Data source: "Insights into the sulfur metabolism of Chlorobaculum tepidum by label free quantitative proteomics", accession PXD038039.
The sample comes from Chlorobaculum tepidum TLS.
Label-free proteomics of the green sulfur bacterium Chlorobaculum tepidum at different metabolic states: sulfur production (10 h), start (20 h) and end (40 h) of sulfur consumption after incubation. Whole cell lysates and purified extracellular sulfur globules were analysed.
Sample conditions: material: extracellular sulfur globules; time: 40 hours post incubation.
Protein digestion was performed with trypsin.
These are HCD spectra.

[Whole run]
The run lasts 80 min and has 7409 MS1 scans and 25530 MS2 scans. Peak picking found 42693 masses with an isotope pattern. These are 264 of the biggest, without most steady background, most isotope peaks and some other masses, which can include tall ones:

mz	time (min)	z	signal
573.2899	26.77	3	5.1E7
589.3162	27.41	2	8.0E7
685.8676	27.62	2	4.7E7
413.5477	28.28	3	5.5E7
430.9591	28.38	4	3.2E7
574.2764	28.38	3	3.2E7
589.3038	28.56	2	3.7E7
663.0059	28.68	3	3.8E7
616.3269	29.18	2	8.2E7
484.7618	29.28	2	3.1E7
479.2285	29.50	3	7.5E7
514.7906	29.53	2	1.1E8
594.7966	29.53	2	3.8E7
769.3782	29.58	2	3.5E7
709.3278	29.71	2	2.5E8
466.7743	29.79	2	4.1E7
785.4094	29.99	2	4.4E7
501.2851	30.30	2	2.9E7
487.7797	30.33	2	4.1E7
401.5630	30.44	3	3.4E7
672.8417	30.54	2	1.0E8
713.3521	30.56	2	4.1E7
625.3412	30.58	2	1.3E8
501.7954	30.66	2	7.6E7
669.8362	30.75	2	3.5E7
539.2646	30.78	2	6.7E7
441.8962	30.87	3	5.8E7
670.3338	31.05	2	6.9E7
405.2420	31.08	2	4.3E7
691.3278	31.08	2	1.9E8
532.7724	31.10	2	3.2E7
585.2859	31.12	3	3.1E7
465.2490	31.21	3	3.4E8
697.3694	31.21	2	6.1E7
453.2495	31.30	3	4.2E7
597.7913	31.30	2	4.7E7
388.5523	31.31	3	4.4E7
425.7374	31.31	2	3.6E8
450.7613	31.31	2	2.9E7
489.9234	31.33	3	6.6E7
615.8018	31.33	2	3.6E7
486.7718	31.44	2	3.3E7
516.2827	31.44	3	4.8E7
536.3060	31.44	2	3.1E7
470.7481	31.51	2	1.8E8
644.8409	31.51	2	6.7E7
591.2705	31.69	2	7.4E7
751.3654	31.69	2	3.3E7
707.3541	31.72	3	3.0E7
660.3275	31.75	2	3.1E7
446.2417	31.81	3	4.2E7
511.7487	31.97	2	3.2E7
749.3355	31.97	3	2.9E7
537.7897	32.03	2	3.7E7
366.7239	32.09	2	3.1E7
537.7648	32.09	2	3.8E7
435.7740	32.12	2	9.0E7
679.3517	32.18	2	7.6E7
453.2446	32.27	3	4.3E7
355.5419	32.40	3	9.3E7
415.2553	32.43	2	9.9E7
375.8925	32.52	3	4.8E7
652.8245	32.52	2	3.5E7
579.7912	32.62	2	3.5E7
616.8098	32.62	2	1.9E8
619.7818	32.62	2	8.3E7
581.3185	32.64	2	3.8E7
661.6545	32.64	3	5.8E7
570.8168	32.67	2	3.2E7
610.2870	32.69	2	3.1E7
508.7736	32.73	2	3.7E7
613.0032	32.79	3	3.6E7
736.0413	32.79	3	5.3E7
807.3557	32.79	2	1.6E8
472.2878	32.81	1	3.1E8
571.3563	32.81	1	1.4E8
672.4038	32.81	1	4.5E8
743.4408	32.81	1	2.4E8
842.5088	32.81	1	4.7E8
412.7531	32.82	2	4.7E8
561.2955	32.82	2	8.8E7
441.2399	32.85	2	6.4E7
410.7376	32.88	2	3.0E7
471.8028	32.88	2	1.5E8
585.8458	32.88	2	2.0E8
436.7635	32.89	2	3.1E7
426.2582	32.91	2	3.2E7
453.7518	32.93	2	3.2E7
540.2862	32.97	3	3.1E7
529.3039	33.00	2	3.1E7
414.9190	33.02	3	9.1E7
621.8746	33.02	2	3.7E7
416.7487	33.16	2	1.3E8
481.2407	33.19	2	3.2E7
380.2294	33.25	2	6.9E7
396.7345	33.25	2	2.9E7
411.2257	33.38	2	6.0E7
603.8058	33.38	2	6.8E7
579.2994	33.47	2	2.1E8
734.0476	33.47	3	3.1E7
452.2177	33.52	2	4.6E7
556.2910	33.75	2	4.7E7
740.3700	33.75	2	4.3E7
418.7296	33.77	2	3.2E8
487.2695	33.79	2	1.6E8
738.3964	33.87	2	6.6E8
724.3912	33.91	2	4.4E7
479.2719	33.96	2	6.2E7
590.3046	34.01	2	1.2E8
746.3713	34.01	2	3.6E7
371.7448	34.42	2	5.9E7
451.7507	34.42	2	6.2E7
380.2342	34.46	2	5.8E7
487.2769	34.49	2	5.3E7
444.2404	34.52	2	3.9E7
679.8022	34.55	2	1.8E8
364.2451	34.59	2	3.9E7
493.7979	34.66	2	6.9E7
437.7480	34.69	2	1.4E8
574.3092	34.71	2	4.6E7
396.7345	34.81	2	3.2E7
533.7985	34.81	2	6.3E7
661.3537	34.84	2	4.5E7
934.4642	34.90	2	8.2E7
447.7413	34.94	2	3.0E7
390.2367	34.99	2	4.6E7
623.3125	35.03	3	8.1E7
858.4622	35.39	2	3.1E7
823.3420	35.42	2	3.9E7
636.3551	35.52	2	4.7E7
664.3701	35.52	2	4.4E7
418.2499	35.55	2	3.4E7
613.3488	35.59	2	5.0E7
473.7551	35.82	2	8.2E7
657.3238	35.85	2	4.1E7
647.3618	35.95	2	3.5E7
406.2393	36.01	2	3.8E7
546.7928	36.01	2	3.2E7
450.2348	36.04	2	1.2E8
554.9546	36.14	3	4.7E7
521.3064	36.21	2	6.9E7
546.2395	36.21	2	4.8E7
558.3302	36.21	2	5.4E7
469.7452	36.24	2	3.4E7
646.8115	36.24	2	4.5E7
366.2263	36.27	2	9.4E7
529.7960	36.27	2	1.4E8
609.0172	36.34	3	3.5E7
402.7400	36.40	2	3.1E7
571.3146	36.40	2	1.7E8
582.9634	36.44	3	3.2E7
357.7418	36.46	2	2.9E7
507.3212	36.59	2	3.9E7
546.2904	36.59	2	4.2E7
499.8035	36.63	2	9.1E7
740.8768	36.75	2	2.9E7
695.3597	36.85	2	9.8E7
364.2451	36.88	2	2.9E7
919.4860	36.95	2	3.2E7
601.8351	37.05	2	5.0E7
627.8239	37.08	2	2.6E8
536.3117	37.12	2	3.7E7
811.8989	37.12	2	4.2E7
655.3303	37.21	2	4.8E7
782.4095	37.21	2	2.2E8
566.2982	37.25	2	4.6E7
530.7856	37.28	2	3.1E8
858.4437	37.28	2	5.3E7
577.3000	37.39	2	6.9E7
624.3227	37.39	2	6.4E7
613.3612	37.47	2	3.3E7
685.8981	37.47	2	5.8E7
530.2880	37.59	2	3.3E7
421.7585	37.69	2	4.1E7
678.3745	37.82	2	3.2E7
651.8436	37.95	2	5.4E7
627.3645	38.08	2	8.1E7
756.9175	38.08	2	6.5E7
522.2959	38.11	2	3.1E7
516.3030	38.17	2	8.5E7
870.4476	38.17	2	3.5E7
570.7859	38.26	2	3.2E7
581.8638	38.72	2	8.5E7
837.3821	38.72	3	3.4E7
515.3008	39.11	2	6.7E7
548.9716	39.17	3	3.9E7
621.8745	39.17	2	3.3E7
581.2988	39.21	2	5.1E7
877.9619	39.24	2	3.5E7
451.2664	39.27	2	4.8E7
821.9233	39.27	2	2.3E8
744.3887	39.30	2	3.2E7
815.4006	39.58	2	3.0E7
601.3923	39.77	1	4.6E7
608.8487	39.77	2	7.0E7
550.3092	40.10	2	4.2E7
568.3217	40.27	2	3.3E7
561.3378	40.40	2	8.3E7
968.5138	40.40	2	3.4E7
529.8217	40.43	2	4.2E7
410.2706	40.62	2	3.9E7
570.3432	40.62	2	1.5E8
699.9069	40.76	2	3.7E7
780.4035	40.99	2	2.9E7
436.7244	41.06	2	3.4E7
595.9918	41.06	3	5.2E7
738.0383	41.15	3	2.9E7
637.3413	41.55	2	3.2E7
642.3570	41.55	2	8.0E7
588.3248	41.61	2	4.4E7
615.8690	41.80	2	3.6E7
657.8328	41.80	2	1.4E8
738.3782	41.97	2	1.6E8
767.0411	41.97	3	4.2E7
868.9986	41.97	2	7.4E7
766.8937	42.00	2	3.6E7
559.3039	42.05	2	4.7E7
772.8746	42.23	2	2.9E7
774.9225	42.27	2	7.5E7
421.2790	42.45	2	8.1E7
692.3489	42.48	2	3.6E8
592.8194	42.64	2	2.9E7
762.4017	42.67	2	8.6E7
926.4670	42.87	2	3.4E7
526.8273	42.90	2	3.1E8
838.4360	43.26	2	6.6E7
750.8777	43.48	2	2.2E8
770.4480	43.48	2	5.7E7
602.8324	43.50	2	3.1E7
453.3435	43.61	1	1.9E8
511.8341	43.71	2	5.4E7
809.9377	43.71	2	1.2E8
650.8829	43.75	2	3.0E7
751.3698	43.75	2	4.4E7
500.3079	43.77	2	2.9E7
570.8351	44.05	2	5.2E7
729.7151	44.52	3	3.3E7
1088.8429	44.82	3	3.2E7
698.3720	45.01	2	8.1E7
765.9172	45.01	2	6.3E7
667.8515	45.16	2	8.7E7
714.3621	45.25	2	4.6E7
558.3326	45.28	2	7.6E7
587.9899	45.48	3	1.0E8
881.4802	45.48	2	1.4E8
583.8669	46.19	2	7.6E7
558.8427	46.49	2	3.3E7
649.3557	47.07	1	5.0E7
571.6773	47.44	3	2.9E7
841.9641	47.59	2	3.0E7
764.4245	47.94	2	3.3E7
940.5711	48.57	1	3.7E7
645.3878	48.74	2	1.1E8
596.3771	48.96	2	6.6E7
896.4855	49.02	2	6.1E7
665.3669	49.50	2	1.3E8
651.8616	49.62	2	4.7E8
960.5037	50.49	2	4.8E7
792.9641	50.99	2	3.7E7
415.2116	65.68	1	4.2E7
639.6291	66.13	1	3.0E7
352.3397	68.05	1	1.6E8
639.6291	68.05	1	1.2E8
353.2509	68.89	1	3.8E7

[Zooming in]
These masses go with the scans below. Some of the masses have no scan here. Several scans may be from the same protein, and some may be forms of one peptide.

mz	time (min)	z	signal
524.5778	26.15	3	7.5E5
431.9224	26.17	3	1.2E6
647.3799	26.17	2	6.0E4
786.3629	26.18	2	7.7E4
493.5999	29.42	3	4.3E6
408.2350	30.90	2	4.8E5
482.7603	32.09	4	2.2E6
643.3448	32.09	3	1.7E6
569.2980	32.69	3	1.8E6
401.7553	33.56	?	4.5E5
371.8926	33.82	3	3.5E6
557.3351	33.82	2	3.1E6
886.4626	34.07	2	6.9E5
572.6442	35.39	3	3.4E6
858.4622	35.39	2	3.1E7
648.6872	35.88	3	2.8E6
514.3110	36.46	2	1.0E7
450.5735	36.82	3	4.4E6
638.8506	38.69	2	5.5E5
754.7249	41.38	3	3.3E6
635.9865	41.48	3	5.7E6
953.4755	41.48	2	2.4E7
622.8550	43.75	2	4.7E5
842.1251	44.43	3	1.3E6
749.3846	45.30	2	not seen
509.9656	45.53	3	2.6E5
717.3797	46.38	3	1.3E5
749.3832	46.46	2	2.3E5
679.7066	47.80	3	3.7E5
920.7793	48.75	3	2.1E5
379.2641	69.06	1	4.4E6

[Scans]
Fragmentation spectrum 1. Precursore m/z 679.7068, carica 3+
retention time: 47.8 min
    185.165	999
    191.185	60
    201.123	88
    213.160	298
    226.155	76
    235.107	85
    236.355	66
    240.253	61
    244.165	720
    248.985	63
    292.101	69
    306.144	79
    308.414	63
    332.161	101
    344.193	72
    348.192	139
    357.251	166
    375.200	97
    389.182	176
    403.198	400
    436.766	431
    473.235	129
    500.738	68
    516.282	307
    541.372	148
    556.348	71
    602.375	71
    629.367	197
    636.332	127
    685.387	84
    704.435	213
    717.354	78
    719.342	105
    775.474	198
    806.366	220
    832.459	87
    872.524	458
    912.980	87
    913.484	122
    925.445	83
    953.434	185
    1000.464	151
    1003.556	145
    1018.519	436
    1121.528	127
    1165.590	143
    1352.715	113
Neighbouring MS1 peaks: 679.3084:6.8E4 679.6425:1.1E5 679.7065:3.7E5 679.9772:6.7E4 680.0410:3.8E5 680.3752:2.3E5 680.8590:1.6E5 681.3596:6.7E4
Ions assigned: 185.17: a2; 201.12: IS internal; 213.16: b2; 226.16: y2-H2O; 235.11: AY internal; 244.17: y2; 306.14: AYA internal; 332.16: PAY internal; 344.19: SGAK internal; 348.19: YAI internal; 357.25: y3; 403.20: PAYA internal; 436.77: y8^2; 516.28: PAYAI internal; 541.37: y5; 556.35: b6; 629.37: PAYAIL internal; 685.39: b7; 704.44: y6; 775.47: y7; 832.46: b8; 872.52: y8; 912.98: y17^2; 913.48: y17^2 13C; 1018.52: b10; 1165.59: b11; 1352.72: y12
Candidates, best first:
1. VISGAKEFADFPAYAILPK, probability 99%
Source protein: Photosystem P840 reaction center, large subunit (CT2020, Q8KAY0)

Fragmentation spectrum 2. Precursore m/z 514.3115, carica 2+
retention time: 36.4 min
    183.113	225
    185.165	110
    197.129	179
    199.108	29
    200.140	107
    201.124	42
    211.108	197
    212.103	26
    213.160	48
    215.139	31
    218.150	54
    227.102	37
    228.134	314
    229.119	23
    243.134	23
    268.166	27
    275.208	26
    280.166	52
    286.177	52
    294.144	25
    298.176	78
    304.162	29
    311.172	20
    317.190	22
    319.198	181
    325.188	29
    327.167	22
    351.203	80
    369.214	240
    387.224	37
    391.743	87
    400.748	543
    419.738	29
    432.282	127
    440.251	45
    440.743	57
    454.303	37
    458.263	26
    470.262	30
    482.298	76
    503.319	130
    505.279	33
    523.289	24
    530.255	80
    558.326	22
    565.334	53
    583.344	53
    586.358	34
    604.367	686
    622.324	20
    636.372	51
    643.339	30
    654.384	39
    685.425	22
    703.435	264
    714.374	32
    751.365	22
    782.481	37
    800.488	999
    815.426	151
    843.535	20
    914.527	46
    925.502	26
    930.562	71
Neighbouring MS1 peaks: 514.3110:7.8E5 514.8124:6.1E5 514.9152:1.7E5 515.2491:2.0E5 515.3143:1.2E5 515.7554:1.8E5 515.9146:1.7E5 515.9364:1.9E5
Ions assigned: 197.13: PV internal; 200.14: a2; 201.12: y2-NH3; 211.11: b2-NH3; 212.10: NP internal; 215.14: IT internal; 218.15: y2; 228.13: b2; 268.17: TAI-H2O internal; 280.17: PVT-H2O internal; 286.18: TAI internal; 298.18: PVT internal; 311.17: NPV internal; 319.20: y3; 325.19: b3; 369.21: PVTA internal; 387.22: TAIT internal; 391.74: y8-H2O^2; 400.75: y8^2; 432.28: y4; 482.30: PVTAI internal; 503.32: y5; 583.34: PVTAIT internal; 586.36: y6-H2O; 604.37: y6; 685.43: y7-H2O; 703.44: y7; 782.48: y8-H2O; 800.49: y8; 914.53: y9
Candidates, best first:
1. INPVTAITAK, probability 99%
Source protein: Heterodisulfide reductase, subunit C/succinate dehydrogenase, subunit C (CT1245, Q8KD12)

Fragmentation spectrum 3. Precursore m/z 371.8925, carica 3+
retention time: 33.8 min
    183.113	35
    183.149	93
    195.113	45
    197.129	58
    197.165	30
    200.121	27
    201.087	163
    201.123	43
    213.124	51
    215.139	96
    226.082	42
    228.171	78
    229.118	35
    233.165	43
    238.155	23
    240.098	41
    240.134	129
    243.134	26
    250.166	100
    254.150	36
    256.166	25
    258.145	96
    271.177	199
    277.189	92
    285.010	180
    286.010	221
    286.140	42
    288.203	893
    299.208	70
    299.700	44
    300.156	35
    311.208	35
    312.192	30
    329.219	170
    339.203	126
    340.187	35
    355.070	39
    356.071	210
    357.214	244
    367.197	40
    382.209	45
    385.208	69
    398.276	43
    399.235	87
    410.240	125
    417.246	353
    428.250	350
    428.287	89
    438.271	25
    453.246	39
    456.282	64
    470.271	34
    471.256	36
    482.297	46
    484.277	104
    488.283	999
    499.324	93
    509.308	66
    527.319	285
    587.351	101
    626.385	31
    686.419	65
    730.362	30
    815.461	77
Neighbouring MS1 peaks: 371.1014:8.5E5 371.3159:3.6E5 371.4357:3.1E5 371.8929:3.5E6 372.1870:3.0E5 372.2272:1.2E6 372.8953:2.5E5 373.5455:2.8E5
Ions assigned: 200.12: y3-H2O^2; 201.09: AE internal; 201.12: EV-CO internal; 215.14: EL-CO internal; 228.17: VK internal; 229.12: EV internal; 240.13: KE-H2O internal; 243.13: EL internal; 258.15: KE internal; 271.18: y2-NH3; 288.20: y2; 299.21: b3; 300.16: VAE internal; 339.20: VKE-H2O internal; 357.21: VKE internal; 399.24: y3-H2O; 410.24: b4-H2O; 417.25: y3; 428.25: b4; 456.28: VKEV internal; 470.27: y4-H2O; 471.26: y4-NH3; 488.28: y4; 499.32: a5; 509.31: b5-H2O; 527.32: b5; 587.35: y5; 626.39: b6; 686.42: y6; 815.46: y7
Candidates, best first:
1. AVKEVVAELR, probability 99%
Source protein: Chaperonin GroEL (groEL, Q8KF02)

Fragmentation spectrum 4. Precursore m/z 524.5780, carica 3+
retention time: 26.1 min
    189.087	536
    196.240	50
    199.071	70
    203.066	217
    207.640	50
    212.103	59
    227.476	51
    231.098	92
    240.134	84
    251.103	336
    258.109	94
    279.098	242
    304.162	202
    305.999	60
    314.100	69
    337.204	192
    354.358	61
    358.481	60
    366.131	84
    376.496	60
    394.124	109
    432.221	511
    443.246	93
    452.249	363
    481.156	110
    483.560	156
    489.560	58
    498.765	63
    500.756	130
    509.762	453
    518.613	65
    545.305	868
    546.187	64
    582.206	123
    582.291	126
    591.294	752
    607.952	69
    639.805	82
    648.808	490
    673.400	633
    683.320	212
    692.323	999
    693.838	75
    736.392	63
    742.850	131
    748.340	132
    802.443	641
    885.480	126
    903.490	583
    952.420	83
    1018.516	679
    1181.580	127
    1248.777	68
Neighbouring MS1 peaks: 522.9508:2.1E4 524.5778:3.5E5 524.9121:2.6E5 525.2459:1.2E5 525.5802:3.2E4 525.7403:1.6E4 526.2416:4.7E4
Ions assigned: 189.09: b2; 203.07: SD internal; 231.10: TE internal; 251.10: DY-CO internal; 258.11: b3-H2O; 279.10: DY internal; 304.16: y2; 337.20: y5^2; 366.13: SDY internal; 394.12: DYD internal; 432.22: y3; 443.25: y7-H2O^2; 452.25: y7^2; 481.16: SDYD internal; 500.76: y8-H2O^2; 509.76: y8^2; 545.31: y4; 582.29: y9-H2O^2; 591.29: y9^2; 639.81: y10-H2O^2; 648.81: y10^2; 673.40: y5; 683.32: y11-H2O^2; 692.32: y11^2; 742.85: y12^2; 802.44: y6; 885.48: y7-H2O; 903.49: y7; 1018.52: y8; 1181.58: y9
Candidates, best first:
1. STSDYDTEKLQER, probability 99%
Source protein: Chaperonin GroEL (groEL, Q8KF02)

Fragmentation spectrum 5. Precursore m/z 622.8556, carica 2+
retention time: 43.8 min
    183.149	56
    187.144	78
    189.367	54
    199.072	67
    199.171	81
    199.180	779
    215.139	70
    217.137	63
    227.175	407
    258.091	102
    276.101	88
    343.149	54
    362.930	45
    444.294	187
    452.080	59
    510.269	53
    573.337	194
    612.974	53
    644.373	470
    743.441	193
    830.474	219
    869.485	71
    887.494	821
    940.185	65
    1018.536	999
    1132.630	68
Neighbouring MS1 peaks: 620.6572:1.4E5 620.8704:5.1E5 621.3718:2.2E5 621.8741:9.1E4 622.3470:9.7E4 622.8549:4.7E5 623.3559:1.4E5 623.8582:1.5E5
Ions assigned: 199.18: a2; 227.18: b2; 258.09: MGS-H2O internal; 276.10: MGS internal; 444.29: y4; 573.34: y5; 644.37: y6; 743.44: y7; 830.47: y8; 869.49: y9-H2O; 887.49: y9; 1018.54: y10
Candidates, best first:
1. LLMGSVAEAVVR, probability 99%
Source protein: Universal stress protein family (CT0797, Q8KE92)

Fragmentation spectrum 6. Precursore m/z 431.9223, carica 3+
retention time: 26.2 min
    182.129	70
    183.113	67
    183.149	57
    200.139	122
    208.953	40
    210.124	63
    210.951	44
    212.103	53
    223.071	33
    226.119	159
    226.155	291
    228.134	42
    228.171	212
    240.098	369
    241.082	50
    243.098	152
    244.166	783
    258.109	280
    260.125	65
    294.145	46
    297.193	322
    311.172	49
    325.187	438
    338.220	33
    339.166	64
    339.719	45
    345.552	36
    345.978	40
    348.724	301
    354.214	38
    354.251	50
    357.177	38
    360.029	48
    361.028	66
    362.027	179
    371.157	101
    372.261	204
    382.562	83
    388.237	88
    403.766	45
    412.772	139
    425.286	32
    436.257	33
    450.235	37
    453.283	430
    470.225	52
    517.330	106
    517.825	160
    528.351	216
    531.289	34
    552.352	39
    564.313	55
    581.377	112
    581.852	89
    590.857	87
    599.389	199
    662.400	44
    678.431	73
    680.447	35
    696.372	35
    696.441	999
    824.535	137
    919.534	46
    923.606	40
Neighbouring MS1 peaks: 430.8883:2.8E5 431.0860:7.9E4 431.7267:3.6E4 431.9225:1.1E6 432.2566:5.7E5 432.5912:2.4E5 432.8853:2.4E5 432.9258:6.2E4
Ions assigned: 200.14: QV-CO internal; 226.12: PAG internal; 226.16: y2-H2O; 228.13: QV internal; 228.17: VK internal; 240.10: EQ-H2O internal; 243.10: b2; 244.17: y2; 258.11: EQ internal; 297.19: KPA internal; 325.19: PAGV internal; 339.17: EQV-H2O internal; 348.72: y7^2; 354.21: KPAG internal; 354.25: y3-H2O; 357.18: EQV internal; 371.16: b3; 372.26: y3; 412.77: y8^2; 453.28: QVKP internal; 470.23: b4; 517.83: y10-NH3^2; 528.35: y5; 581.85: y11-H2O^2; 590.86: y11^2; 599.39: y6; 696.44: y7; 824.54: y8; 923.61: y9
Candidates, best first:
1. (ac)-AEQVKPAGVKPK, probability 99%
Source protein: Photosystem P840 reaction center, large subunit (CT2020, Q8KAY0)

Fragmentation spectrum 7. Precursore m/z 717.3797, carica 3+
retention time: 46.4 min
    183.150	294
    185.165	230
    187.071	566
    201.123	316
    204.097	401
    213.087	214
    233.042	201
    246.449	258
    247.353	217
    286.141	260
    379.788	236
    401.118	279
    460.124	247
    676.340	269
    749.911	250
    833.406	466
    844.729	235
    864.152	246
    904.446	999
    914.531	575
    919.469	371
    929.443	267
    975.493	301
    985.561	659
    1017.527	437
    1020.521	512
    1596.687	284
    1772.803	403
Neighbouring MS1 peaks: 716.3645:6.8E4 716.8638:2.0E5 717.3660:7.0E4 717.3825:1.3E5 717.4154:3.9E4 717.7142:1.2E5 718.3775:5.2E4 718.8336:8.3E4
Ions assigned: 833.41: b7; 904.45: b8; 919.47: y9; 1017.53: b9; 1020.52: y10
Candidates, best first:
1. KAM(diox)LEDIAILTGGTVISEEK, probability 35%
2. something else, probability 65%
Source protein: Chaperonin GroEL (groEL, Q8KF02), if the peptide is right

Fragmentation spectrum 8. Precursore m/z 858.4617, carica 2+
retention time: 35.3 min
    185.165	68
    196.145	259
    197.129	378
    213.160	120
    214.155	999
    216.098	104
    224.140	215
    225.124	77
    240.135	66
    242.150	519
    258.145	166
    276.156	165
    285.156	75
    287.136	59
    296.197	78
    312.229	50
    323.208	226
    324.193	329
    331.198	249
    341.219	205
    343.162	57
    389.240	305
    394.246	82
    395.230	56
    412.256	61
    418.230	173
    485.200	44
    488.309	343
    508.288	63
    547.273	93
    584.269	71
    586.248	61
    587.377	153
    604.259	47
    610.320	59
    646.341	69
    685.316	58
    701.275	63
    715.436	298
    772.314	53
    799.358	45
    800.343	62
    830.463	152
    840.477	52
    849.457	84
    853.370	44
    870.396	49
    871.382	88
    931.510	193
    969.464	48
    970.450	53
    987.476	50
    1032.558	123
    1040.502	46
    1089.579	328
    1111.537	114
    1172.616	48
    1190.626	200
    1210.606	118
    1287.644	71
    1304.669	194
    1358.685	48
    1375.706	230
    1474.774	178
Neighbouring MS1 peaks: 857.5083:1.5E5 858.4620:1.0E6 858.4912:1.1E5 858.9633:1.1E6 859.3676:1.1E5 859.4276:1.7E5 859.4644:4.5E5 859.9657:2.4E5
Ions assigned: 185.17: IV-CO internal; 213.16: IV internal; 214.16: a2; 216.10: NT internal; 224.14: b2-H2O; 225.12: b2-NH3; 242.15: b2; 258.15: y2-H2O; 276.16: y2; 285.16: VAN internal; 287.14: ANT internal; 312.23: VVL internal; 323.21: b3-H2O; 324.19: b3-NH3; 341.22: b3; 343.16: DGAV internal; 389.24: y3; 394.25: b4-H2O; 395.23: b4-NH3; 412.26: b4; 488.31: y4; 508.29: b5-H2O; 587.38: y5; 610.32: b6-NH3; 715.44: y7; 830.46: y8; 849.46: precursor-H2O^2; 931.51: y9; 1032.56: y10; 1040.50: b11-H2O; 1089.58: y11; 1111.54: b12-H2O; 1172.62: y12-H2O; 1190.63: y12; 1210.61: b13-H2O; 1287.64: y13-NH3; 1304.67: y13; 1358.69: y14-NH3; 1375.71: y14; 1474.77: y15
Candidates, best first:
1. QIVANTGTTDGAVVLEK, probability 99%
Source protein: Chaperonin GroEL (groEL, Q8KF02)

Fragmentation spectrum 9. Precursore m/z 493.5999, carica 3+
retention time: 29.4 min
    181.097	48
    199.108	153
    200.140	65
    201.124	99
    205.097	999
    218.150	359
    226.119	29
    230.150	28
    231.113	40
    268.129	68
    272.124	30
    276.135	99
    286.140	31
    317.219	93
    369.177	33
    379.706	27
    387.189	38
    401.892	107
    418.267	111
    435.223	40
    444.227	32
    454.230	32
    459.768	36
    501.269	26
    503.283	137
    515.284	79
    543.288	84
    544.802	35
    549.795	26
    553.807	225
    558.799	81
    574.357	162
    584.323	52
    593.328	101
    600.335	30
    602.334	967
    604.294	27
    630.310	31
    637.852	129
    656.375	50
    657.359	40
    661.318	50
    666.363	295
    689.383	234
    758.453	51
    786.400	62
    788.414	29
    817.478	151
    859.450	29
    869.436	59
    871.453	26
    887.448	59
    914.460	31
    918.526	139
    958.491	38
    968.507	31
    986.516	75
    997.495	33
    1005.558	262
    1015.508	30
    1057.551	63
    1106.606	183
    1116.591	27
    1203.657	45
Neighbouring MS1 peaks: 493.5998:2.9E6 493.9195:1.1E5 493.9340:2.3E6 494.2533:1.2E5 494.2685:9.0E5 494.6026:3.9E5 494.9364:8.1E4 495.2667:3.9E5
Ions assigned: 181.10: PT-H2O internal; 199.11: PT internal; 200.14: y2-H2O; 201.12: y2-NH3; 205.10: b2; 218.15: y2; 226.12: GAP internal; 230.15: TK internal; 268.13: PTS-H2O internal; 272.12: DGV internal; 276.14: b3; 286.14: PTS internal; 317.22: y3; 387.19: PTST internal; 401.89: y12^3; 418.27: y4; 459.77: y9^2; 503.28: y10^2; 515.28: PTSTK internal; 544.80: y11-H2O^2; 553.81: y11^2; 574.36: y6; 593.33: y12-H2O^2; 602.33: y12^2; 630.31: PTSTKD internal; 637.85: y13^2; 657.36: y14-H2O^2; 666.36: y14^2; 689.38: y7; 817.48: y8; 918.53: y9; 1005.56: y10; 1106.61: y11; 1203.66: y12
Candidates, best first:
1. FGAPTSTKDGVTVAK, probability 99%
Source protein: Chaperonin GroEL (groEL, Q8KF02)
Likely also present: GRVTEIYGPESSGK, 3+, precursor 493.92. Ions: 543.29: b5; 604.29: y6; 656.38: b6; 661.32: y7

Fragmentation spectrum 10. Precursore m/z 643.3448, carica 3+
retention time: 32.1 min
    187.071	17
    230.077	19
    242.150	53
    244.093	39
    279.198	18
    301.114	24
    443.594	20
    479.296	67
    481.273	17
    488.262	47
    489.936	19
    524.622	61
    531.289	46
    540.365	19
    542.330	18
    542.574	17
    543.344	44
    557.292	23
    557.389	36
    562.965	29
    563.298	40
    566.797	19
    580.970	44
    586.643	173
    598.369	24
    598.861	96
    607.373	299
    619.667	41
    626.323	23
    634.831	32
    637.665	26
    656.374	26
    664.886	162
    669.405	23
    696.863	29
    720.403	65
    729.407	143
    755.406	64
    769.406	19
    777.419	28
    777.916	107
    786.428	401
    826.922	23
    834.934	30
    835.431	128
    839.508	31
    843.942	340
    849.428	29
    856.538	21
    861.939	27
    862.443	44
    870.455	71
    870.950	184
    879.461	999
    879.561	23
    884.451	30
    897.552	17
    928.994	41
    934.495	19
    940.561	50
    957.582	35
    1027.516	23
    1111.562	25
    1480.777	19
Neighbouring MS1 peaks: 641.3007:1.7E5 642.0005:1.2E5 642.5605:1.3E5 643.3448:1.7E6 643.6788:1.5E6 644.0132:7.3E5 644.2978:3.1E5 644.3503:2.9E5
Ions assigned: 187.07: AD internal; 230.08: DN internal; 242.15: b3; 244.09: NE internal; 279.20: y4^2; 301.11: ADN internal; 479.30: y8^2; 540.37: y4-NH3; 543.34: y9^2; 557.39: y4; 562.97: y14^3; 563.30: y14^3 13C; 586.64: y15^3; 598.37: y10-H2O^2; 598.86: y10-NH3^2; 607.37: y10^2; 619.67: y16^3; 637.67: precursor-NH3^3; 656.37: y11-NH3^2; 664.89: y11^2; 669.41: y5-NH3; 720.40: y12-H2O^2; 729.41: y12^2; 777.42: y13-H2O^2; 777.92: y13-NH3^2; 786.43: y13^2; 834.93: y14-H2O^2; 835.43: y14-NH3^2; 839.51: y7-NH3; 843.94: y14^2; 856.54: y7; 870.46: y15-H2O^2; 870.95: y15-NH3^2; 879.46: y15^2; 928.99: y16^2; 940.56: y8-NH3; 957.58: y8
Candidates, best first:
1. AVADNEDQKTGIEIIRR, probability 99%
Source protein: Chaperonin GroEL (groEL, Q8KF02)

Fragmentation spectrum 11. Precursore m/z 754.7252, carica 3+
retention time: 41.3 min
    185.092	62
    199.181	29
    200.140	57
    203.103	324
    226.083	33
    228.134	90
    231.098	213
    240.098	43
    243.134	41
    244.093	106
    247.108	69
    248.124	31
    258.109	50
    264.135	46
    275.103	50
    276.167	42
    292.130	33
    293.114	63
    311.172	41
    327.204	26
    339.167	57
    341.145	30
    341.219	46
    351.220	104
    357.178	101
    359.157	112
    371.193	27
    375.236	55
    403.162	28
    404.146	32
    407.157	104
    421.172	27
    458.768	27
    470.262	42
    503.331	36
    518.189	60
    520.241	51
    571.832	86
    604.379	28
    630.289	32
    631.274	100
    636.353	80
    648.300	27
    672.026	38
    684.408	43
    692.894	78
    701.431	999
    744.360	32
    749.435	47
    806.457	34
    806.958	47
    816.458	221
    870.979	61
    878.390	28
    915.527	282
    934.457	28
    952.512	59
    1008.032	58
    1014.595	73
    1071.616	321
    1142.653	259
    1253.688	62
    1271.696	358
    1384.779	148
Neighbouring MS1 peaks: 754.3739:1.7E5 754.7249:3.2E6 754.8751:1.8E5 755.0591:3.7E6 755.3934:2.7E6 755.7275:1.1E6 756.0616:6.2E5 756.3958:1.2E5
Ions assigned: 200.14: NL-CO internal; 203.10: a2; 226.08: EN-H2O internal; 228.13: NL internal; 231.10: b2; 240.10: EQ-H2O internal; 243.13: IE internal; 244.09: EN internal; 258.11: EQ internal; 264.14: QY-CO internal; 275.10: YE-H2O internal; 276.17: y2; 292.13: QY internal; 293.11: YE internal; 327.20: PTK internal; 339.17: ENL-H2O internal; 341.15: b3-H2O; 341.22: NLI internal; 351.22: y6^2; 357.18: ENL internal; 359.16: b3; 371.19: IEAG internal; 375.24: y3; 403.16: EQY-H2O internal; 407.16: YEN internal; 421.17: EQY internal; 470.26: ENLI internal; 503.33: y4; 520.24: YENL internal; 571.83: y11^2; 604.38: y5; 636.35: y12^2; 684.41: y6-NH3; 692.89: y13^2; 701.43: y6; 749.44: y14^2; 806.46: y15^2; 806.96: y15^2 13C; 816.46: y7; 870.98: y16^2; 878.39: b7; 915.53: y8; 952.51: y17^2; 1008.03: y18-NH3^2; 1014.60: y9; 1071.62: y10; 1142.65: y11; 1253.69: y12-H2O; 1271.70: y12; 1384.78: y13
Candidates, best first:
1. TEQYENLIEAGVVDPTKVTR, probability 99%
Source protein: Chaperonin GroEL (groEL, Q8KF02)

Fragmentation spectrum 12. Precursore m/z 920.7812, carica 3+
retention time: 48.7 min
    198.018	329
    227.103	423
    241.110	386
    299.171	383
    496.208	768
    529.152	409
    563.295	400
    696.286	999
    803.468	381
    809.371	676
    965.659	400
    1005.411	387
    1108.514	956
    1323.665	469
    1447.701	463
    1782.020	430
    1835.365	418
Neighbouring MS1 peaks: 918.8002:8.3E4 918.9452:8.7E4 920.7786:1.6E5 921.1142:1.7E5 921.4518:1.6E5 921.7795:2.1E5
Ions assigned: 227.10: PE internal; 299.17: AQV internal; 496.21: y4; 696.29: y6; 809.37: y7; 1108.51: y10; 1447.70: y13
Candidates, best first:
1. EIAQVGTISANNDPEIGELIAEAM(diox)DK, probability 40%
2. something else, probability 60%
Source protein: Chaperonin GroEL (groEL, Q8KF02), if the peptide is right

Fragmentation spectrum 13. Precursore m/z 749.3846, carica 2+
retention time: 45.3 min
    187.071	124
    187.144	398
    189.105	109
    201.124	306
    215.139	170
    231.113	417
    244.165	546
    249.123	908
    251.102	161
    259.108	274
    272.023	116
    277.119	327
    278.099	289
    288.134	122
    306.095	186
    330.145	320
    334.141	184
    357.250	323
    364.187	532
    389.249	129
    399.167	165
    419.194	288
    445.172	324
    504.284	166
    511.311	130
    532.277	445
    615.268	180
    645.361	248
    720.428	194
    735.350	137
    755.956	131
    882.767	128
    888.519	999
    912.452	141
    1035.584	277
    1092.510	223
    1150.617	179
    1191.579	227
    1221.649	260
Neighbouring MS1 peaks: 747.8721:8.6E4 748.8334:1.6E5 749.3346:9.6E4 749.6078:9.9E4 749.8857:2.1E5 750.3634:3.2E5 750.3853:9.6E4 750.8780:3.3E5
Ions assigned: 187.07: AD internal; 244.17: y2; 249.12: a2; 259.11: b2-H2O; 277.12: b2; 330.15: b3-H2O; 334.14: FAD internal; 357.25: y3; 419.19: P(ox)AYA internal; 445.17: b4-H2O; 532.28: P(ox)AYAI internal; 645.36: P(ox)AYAIL internal; 888.52: y8; 1035.58: y9; 1150.62: y10; 1221.65: y11
Candidates, best first:
1. EFADFP(ox)AYAILPK, probability 30%
2. something else, probability 70%
Source protein: Photosystem P840 reaction center, large subunit (CT2020, Q8KAY0), if the peptide is right

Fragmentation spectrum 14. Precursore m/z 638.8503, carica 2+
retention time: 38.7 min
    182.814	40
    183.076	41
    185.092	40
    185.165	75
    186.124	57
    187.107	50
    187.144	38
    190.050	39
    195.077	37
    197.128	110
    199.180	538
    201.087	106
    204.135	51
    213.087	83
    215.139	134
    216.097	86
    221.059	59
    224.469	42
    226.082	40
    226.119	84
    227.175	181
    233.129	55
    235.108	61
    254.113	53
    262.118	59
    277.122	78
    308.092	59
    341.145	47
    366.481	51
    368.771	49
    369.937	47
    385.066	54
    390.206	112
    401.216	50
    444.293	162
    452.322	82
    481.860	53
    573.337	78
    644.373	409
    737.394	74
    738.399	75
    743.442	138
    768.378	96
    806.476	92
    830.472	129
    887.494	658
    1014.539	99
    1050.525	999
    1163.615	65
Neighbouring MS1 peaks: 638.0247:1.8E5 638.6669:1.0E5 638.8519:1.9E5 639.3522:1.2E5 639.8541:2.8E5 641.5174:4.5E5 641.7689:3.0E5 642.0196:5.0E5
Against scan 5, the neutral mass is about 31.99 Da heavier. The peaks in common include scan 5's b2, y4, y5, y6, y7, y8 and y9. Moved by the same mass: scan 5's y10 to 1050.53.
Ions assigned: 183.08: AE-H2O internal; 187.11: SV internal; 199.18: a2; 201.09: AE internal; 221.06: M(diox)G internal; 227.18: b2; 277.12: LM(diox) internal; 308.09: M(diox)GS internal; 390.21: b3; 444.29: y4; 573.34: y5; 644.37: y6; 743.44: y7; 830.47: y8; 887.49: y9; 1050.53: y10; 1163.62: y11
Candidates, best first:
1. LLM(diox)GSVAEAVVR, probability 90%
Source protein: Universal stress protein family (CT0797, Q8KE92)

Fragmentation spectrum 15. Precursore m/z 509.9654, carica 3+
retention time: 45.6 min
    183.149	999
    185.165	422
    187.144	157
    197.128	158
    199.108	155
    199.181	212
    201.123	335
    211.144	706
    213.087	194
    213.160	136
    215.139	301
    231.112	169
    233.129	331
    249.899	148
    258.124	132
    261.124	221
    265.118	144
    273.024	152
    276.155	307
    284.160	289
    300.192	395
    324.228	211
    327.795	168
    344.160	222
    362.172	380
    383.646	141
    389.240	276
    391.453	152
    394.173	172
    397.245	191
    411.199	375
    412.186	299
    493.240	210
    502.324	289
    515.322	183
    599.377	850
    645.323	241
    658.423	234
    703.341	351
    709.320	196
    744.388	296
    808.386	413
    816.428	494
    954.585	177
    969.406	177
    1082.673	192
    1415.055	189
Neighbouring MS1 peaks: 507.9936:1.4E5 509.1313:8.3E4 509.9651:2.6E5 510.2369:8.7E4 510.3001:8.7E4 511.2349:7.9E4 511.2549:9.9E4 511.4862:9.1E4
Ions assigned: 201.12: b2; 276.16: y2; 300.19: y5^2; 324.23: LLP internal; 389.24: y3; 502.32: y4; 599.38: y5; 703.34: b6; 816.43: b7; 954.59: y8; 1082.67: y9
Candidates, best first:
1. ISNMKELLPILEK, probability 99%
Source protein: Chaperonin GroEL (groEL, Q8KF02)

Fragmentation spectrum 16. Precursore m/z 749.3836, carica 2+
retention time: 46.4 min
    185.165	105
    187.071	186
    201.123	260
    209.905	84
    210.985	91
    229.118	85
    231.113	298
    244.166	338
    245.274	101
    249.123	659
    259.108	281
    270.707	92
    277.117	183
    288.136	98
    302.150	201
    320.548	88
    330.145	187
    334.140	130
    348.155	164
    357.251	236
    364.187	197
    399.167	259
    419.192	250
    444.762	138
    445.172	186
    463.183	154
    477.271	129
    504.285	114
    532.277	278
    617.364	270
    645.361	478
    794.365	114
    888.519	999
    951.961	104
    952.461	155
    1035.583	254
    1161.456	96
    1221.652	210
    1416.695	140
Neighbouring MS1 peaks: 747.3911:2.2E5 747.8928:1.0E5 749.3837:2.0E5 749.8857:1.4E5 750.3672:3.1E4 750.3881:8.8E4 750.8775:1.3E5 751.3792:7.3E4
Ions assigned: 187.07: AD internal; 244.17: y2; 249.12: a2; 259.11: b2-H2O; 277.12: b2; 330.15: b3-H2O; 334.14: FAD internal; 348.16: b3; 357.25: y3; 419.19: P(ox)AYA internal; 444.76: y8^2; 445.17: b4-H2O; 463.18: b4; 532.28: P(ox)AYAI internal; 645.36: P(ox)AYAIL internal; 888.52: y8; 1035.58: y9; 1221.65: y11
Candidates, best first:
1. EFADFP(ox)AYAILPK, probability 70%
2. something else, probability 30%
Source protein: Photosystem P840 reaction center, large subunit (CT2020, Q8KAY0), if the peptide is right

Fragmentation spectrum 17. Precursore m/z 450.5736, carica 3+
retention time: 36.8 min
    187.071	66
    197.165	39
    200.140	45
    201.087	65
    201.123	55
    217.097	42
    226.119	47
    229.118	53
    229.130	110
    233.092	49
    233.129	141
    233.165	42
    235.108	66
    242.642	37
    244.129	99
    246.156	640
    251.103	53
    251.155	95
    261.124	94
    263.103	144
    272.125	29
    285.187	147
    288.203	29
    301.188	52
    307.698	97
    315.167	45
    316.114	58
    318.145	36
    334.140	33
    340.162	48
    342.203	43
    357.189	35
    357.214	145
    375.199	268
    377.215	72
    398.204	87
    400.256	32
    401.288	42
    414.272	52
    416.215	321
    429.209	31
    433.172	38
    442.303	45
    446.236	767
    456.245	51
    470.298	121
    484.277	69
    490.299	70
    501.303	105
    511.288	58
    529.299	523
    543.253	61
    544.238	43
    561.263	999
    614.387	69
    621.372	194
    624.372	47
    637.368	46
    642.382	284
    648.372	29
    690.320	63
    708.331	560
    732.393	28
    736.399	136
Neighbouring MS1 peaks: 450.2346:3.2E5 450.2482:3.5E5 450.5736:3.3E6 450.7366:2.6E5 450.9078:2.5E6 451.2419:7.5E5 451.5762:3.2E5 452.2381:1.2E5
Ions assigned: 187.07: DA internal; 200.14: AK internal; 201.09: AE internal; 201.12: DI-CO internal; 229.12: DI internal; 229.13: y2-NH3; 235.11: FD-CO internal; 244.13: KD internal; 246.16: y2; 263.10: FD internal; 272.13: AEA internal; 301.19: b3; 315.17: AKD internal; 316.11: DAE internal; 334.14: FDA internal; 342.20: DIL internal; 357.19: y3-H2O; 357.21: KDI internal; 375.20: y3; 398.20: b4-H2O; 416.22: b4; 429.21: y4-NH3; 446.24: y4; 470.30: KDIL internal; 501.30: a5; 511.29: b5-H2O; 529.30: b5; 543.25: y5-H2O; 544.24: y5-NH3; 561.26: y5; 614.39: a6; 624.37: b6-H2O; 642.38: b6; 690.32: y6-H2O; 708.33: y6
Candidates, best first:
1. TAKDILFDAEAR, probability 99%
Source protein: Chaperonin GroEL (groEL, Q8KF02)

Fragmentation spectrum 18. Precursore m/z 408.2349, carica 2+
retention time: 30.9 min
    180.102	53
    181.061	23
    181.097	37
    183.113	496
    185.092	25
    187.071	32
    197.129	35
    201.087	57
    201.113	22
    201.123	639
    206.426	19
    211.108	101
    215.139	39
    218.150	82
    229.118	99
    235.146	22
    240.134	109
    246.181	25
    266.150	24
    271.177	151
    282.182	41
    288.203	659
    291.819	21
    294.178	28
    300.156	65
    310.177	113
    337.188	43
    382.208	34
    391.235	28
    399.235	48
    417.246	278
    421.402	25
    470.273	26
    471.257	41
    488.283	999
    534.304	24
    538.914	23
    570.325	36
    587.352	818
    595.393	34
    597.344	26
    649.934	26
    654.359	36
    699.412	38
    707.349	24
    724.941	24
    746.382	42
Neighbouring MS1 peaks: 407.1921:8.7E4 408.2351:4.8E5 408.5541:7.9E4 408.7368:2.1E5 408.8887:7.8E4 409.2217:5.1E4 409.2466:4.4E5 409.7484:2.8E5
Relative to scan 3, the neutral mass is about 298.20 Da lighter. Shared peaks include scan 3's y2, y3, y4 and y5. Moved by the same mass: scan 3's b5 to 229.12 (b2 here).
Ions assigned: 201.09: AE internal; 201.12: a2; 211.11: b2-H2O; 229.12: b2; 271.18: y2-NH3; 288.20: y2; 294.18: y5^2; 300.16: VAE internal; 310.18: b3-H2O; 399.24: y3-H2O; 417.25: y3; 470.27: y4-H2O; 471.26: y4-NH3; 488.28: y4; 570.33: y5-NH3; 587.35: y5
Candidates, best first:
1. EVVAELR, probability 99%
Source protein: Chaperonin GroEL (groEL, Q8KF02)

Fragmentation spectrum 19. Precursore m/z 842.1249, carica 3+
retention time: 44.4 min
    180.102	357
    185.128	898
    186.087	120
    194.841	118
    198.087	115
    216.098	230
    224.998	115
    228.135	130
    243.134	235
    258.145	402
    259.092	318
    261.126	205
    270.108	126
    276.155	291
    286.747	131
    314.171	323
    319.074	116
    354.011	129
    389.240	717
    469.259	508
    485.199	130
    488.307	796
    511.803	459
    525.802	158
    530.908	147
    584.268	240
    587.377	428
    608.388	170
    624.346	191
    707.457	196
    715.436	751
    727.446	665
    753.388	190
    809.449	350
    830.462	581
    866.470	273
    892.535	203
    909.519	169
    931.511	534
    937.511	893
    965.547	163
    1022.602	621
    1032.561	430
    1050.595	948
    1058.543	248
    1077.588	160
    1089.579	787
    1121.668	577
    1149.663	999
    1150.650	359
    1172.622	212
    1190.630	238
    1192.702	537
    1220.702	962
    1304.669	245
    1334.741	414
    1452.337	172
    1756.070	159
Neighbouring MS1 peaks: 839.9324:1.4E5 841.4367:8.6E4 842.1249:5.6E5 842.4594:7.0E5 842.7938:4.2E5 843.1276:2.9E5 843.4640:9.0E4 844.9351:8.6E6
Against scan 8, this peptide measures about 808.44 Da heavier. Recurring here: that scan's y5, y7, y8, y9, y10, y11, y12 and y13. Moved by the same mass: that scan's b2 to 1050.60 (b9 here), b3 to 1149.66 (b10 here), b4 to 1220.70 (b11 here).
Ions assigned: 185.13: b2; 186.09: AN internal; 198.09: NT-H2O internal; 216.10: NT internal; 228.14: GAV internal; 243.13: LE internal; 258.15: y2-H2O; 259.09: EE internal; 276.16: y2; 314.17: b3; 389.24: y3; 469.26: b8^2; 488.31: y4; 525.80: b9^2; 587.38: y5; 608.39: PLRQI internal; 707.46: PLRQIV internal; 715.44: y7; 809.45: b7; 830.46: y8; 909.52: a8; 931.51: y9; 937.51: b8; 1022.60: a9; 1032.56: y10; 1050.60: b9; 1089.58: y11; 1121.67: a10; 1149.66: b10; 1172.62: y12-H2O; 1190.63: y12; 1192.70: a11; 1220.70: b11; 1304.67: y13; 1334.74: b12
Candidates, best first:
1. ALEEPLRQIVANTGTTDGAVVLEK, probability 99%
Source protein: Chaperonin GroEL (groEL, Q8KF02)

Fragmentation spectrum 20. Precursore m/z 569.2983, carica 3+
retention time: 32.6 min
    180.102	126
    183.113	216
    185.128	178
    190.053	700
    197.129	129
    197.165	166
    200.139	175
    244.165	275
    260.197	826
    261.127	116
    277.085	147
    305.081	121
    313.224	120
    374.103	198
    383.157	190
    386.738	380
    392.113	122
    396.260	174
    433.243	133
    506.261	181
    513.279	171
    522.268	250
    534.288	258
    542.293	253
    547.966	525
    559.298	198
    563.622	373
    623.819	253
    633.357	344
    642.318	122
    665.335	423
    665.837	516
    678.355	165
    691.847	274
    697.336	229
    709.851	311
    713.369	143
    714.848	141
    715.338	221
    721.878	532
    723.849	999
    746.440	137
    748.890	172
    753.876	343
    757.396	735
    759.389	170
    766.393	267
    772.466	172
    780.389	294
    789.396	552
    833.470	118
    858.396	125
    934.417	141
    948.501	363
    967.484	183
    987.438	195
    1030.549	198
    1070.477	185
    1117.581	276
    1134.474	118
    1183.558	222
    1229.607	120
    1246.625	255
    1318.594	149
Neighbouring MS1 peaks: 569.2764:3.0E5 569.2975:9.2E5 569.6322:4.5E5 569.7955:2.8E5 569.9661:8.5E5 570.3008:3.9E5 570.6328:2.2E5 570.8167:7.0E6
Ions assigned: 183.11: b2-NH3; 200.14: b2; 260.20: y2; 313.22: b3; 386.74: y6^2; 396.26: b4-CH4SO; 513.28: ELRN internal; 547.97: precursor-CH4SO^3; 559.30: y9^2; 563.62: precursor-NH3^3; 623.82: y10^2; 665.34: y11-CH4SO^2; 665.84: y11-CH4SO^2 13C; 697.34: y11^2; 714.85: b12-H2O^2; 715.34: b12-NH3^2; 721.88: y12-CH4SO^2; 723.85: b12^2; 753.88: y12^2; 757.40: y13-CH4SO^2; 772.47: y6; 780.39: b13^2; 789.40: y13^2; 934.42: b8; 1030.55: y8; 1117.58: y9; 1229.61: y10-NH3; 1246.63: y10
Candidates, best first:
1. KALM(ox)ESEELRNELK, probability 99%
Source protein: Heterodisulfide reductase, subunit C/succinate dehydrogenase, subunit C (CT1245, Q8KD12)

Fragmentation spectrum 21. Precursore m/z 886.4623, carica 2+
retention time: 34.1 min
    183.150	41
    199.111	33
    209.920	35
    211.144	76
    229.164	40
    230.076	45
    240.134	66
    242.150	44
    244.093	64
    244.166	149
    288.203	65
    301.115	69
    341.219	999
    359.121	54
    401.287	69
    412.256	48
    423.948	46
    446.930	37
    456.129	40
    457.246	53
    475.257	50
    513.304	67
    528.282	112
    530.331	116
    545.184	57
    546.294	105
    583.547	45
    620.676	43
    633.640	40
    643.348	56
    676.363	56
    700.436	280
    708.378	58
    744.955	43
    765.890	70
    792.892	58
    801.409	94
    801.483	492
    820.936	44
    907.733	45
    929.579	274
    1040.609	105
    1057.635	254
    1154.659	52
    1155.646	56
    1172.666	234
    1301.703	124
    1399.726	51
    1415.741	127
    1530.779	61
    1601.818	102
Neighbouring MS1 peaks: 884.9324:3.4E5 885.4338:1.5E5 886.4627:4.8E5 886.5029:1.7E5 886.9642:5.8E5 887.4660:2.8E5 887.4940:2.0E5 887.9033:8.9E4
Relative to scan 10, this peptide measures about 156.10 Da lighter. Shared peaks include scan 10's b3. Moved by the same mass, divided by the ion's charge: that scan's y4 to 401.29 (y3 here), y7 to 700.44 (y6 here), y8 to 801.48 (y7 here), y13^2 to 708.38 (y12^2 here), y14^2 to 765.89 (y13^2 here).
Ions assigned: 230.08: DN internal; 242.15: b3; 244.09: NE internal; 288.20: y2; 301.12: ADN internal; 359.12: DNE internal; 401.29: y3; 513.30: y4-NH3; 530.33: y4; 700.44: y6; 708.38: y12^2; 765.89: y13^2; 792.89: y14-NH3^2; 801.41: y14^2; 801.48: y7; 929.58: y8; 1040.61: y9-NH3; 1057.64: y9; 1154.66: y10-H2O; 1155.65: y10-NH3; 1172.67: y10; 1301.70: y11; 1415.74: y12; 1530.78: y13; 1601.82: y14
Candidates, best first:
1. AVADNEDQKTGIEIIR, probability 99%
Source protein: Chaperonin GroEL (groEL, Q8KF02)

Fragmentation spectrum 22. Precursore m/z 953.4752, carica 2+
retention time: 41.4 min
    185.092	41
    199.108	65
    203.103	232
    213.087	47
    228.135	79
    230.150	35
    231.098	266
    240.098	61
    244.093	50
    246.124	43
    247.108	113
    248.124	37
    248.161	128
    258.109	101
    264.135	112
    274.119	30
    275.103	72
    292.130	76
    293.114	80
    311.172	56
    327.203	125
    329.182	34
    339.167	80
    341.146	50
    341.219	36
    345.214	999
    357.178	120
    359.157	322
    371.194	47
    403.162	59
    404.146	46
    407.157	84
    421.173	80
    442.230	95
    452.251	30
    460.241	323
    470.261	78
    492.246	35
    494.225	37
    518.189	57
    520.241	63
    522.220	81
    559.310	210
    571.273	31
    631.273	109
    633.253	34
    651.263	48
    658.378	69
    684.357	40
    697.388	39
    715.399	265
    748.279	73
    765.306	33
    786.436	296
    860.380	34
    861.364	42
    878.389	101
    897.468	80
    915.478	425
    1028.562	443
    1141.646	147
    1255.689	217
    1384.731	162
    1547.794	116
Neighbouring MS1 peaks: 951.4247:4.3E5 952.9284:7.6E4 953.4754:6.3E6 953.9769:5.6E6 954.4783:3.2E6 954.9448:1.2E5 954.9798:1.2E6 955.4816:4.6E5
Relative to scan 11, this peptide measures about 356.22 Da lighter. The peaks in common include that scan's b2, b3 and b7. Shifted by that mass: scan 11's y5 to 248.16 (y2 here), y6 to 345.21 (y3 here), y7 to 460.24 (y4 here), y8 to 559.31 (y5 here), y9 to 658.38 (y6 here).
Ions assigned: 199.11: PT internal; 203.10: a2; 213.09: b2-H2O; 228.14: NL internal; 230.15: y2-H2O; 231.10: b2; 240.10: EQ-H2O internal; 244.09: EN internal; 248.16: y2; 258.11: EQ internal; 264.14: QY-CO internal; 275.10: YE-H2O internal; 292.13: QY internal; 293.11: YE internal; 327.20: y3-H2O; 339.17: ENL-H2O internal; 341.15: b3-H2O; 341.22: NLI internal; 345.21: y3; 357.18: ENL internal; 359.16: b3; 371.19: IEAG internal; 403.16: EQY-H2O internal; 407.16: YEN internal; 421.17: EQY internal; 442.23: y4-H2O; 460.24: y4; 470.26: ENLI internal; 494.23: a4; 520.24: YENL internal; 522.22: b4; 559.31: y5; 633.25: b5-H2O; 651.26: b5; 658.38: y6; 684.36: y13-NH3^2; 697.39: y7-H2O; 715.40: y7; 748.28: b6-NH3; 765.31: b6; 786.44: y8; 860.38: b7-H2O; 861.36: b7-NH3; 878.39: b7; 897.47: y9-H2O; 915.48: y9; 1028.56: y10; 1141.65: y11; 1255.69: y12; 1384.73: y13; 1547.79: y14
Candidates, best first:
1. TEQYENLIEAGVVDPTK, probability 99%
Source protein: Chaperonin GroEL (groEL, Q8KF02)

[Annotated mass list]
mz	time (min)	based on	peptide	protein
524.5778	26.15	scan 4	STSDYDTEKLQER	groEL
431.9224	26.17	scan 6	(ac)-AEQVKPAGVKPK	Photosystem P840 reaction center, large subunit (Q8KAY0)
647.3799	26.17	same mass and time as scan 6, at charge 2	(ac)-AEQVKPAGVKPK	Photosystem P840 reaction center, large subunit (Q8KAY0)
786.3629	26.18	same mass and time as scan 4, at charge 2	STSDYDTEKLQER	groEL
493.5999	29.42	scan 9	FGAPTSTKDGVTVAK	groEL
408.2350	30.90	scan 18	EVVAELR	groEL
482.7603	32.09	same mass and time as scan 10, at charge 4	AVADNEDQKTGIEIIRR	groEL
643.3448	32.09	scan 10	AVADNEDQKTGIEIIRR	groEL
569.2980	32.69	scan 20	KALM(ox)ESEELRNELK	Heterodisulfide reductase, subunit C/succinate dehydrogenase, subunit C (Q8KD12)
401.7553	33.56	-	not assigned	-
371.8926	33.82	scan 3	AVKEVVAELR	groEL
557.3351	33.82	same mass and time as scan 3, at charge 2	AVKEVVAELR	groEL
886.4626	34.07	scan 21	AVADNEDQKTGIEIIR	groEL
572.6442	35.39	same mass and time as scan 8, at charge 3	QIVANTGTTDGAVVLEK	groEL
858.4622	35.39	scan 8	QIVANTGTTDGAVVLEK	groEL
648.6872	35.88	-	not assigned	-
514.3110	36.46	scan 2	INPVTAITAK	Heterodisulfide reductase, subunit C/succinate dehydrogenase, subunit C (Q8KD12)
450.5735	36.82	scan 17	TAKDILFDAEAR	groEL
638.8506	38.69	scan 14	LLM(diox)GSVAEAVVR	Universal stress protein family (Q8KE92)
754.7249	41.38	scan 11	TEQYENLIEAGVVDPTKVTR	groEL
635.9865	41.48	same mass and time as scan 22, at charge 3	TEQYENLIEAGVVDPTK	groEL
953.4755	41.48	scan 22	TEQYENLIEAGVVDPTK	groEL
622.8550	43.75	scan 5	LLMGSVAEAVVR	Universal stress protein family (Q8KE92)
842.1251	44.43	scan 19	ALEEPLRQIVANTGTTDGAVVLEK	groEL
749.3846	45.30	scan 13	EFADFP(ox)AYAILPK (only a guess)	Photosystem P840 reaction center, large subunit (Q8KAY0), if the peptide is right
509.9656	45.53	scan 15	ISNMKELLPILEK	groEL
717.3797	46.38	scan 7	KAM(diox)LEDIAILTGGTVISEEK (only a guess)	groEL, if the peptide is right
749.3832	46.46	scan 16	EFADFP(ox)AYAILPK (uncertain)	Photosystem P840 reaction center, large subunit (Q8KAY0), if the peptide is right
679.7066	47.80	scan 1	VISGAKEFADFPAYAILPK	Photosystem P840 reaction center, large subunit (Q8KAY0)
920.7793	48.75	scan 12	EIAQVGTISANNDPEIGELIAEAM(diox)DK (only a guess)	groEL, if the peptide is right
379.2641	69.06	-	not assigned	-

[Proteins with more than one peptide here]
- Scans 1 and 6: 2 peptides of Photosystem P840 reaction center, large subunit (CT2020, Q8KAY0). These scans cover residues 2-13 and 339-357 of its 731 residues. Scans 13 and 16 may belong here too.
- Scans 2 and 20: 2 peptides of Heterodisulfide reductase, subunit C/succinate dehydrogenase, subunit C (CT1245, Q8KD12). These scans cover residues 160-169 and 304-317 of its 500 residues.
- Scans 3, 4, 8, 9, 10, 11, 15, 17, 18, 19, 21 and 22: 12 peptides of Chaperonin GroEL (groEL, Q8KF02). These scans cover residues 2-13, 44-58, 123-132, 227-239, 356-368, 429-469 and 483-502 of its 545 residues. Scans 7 and 12 may belong here too.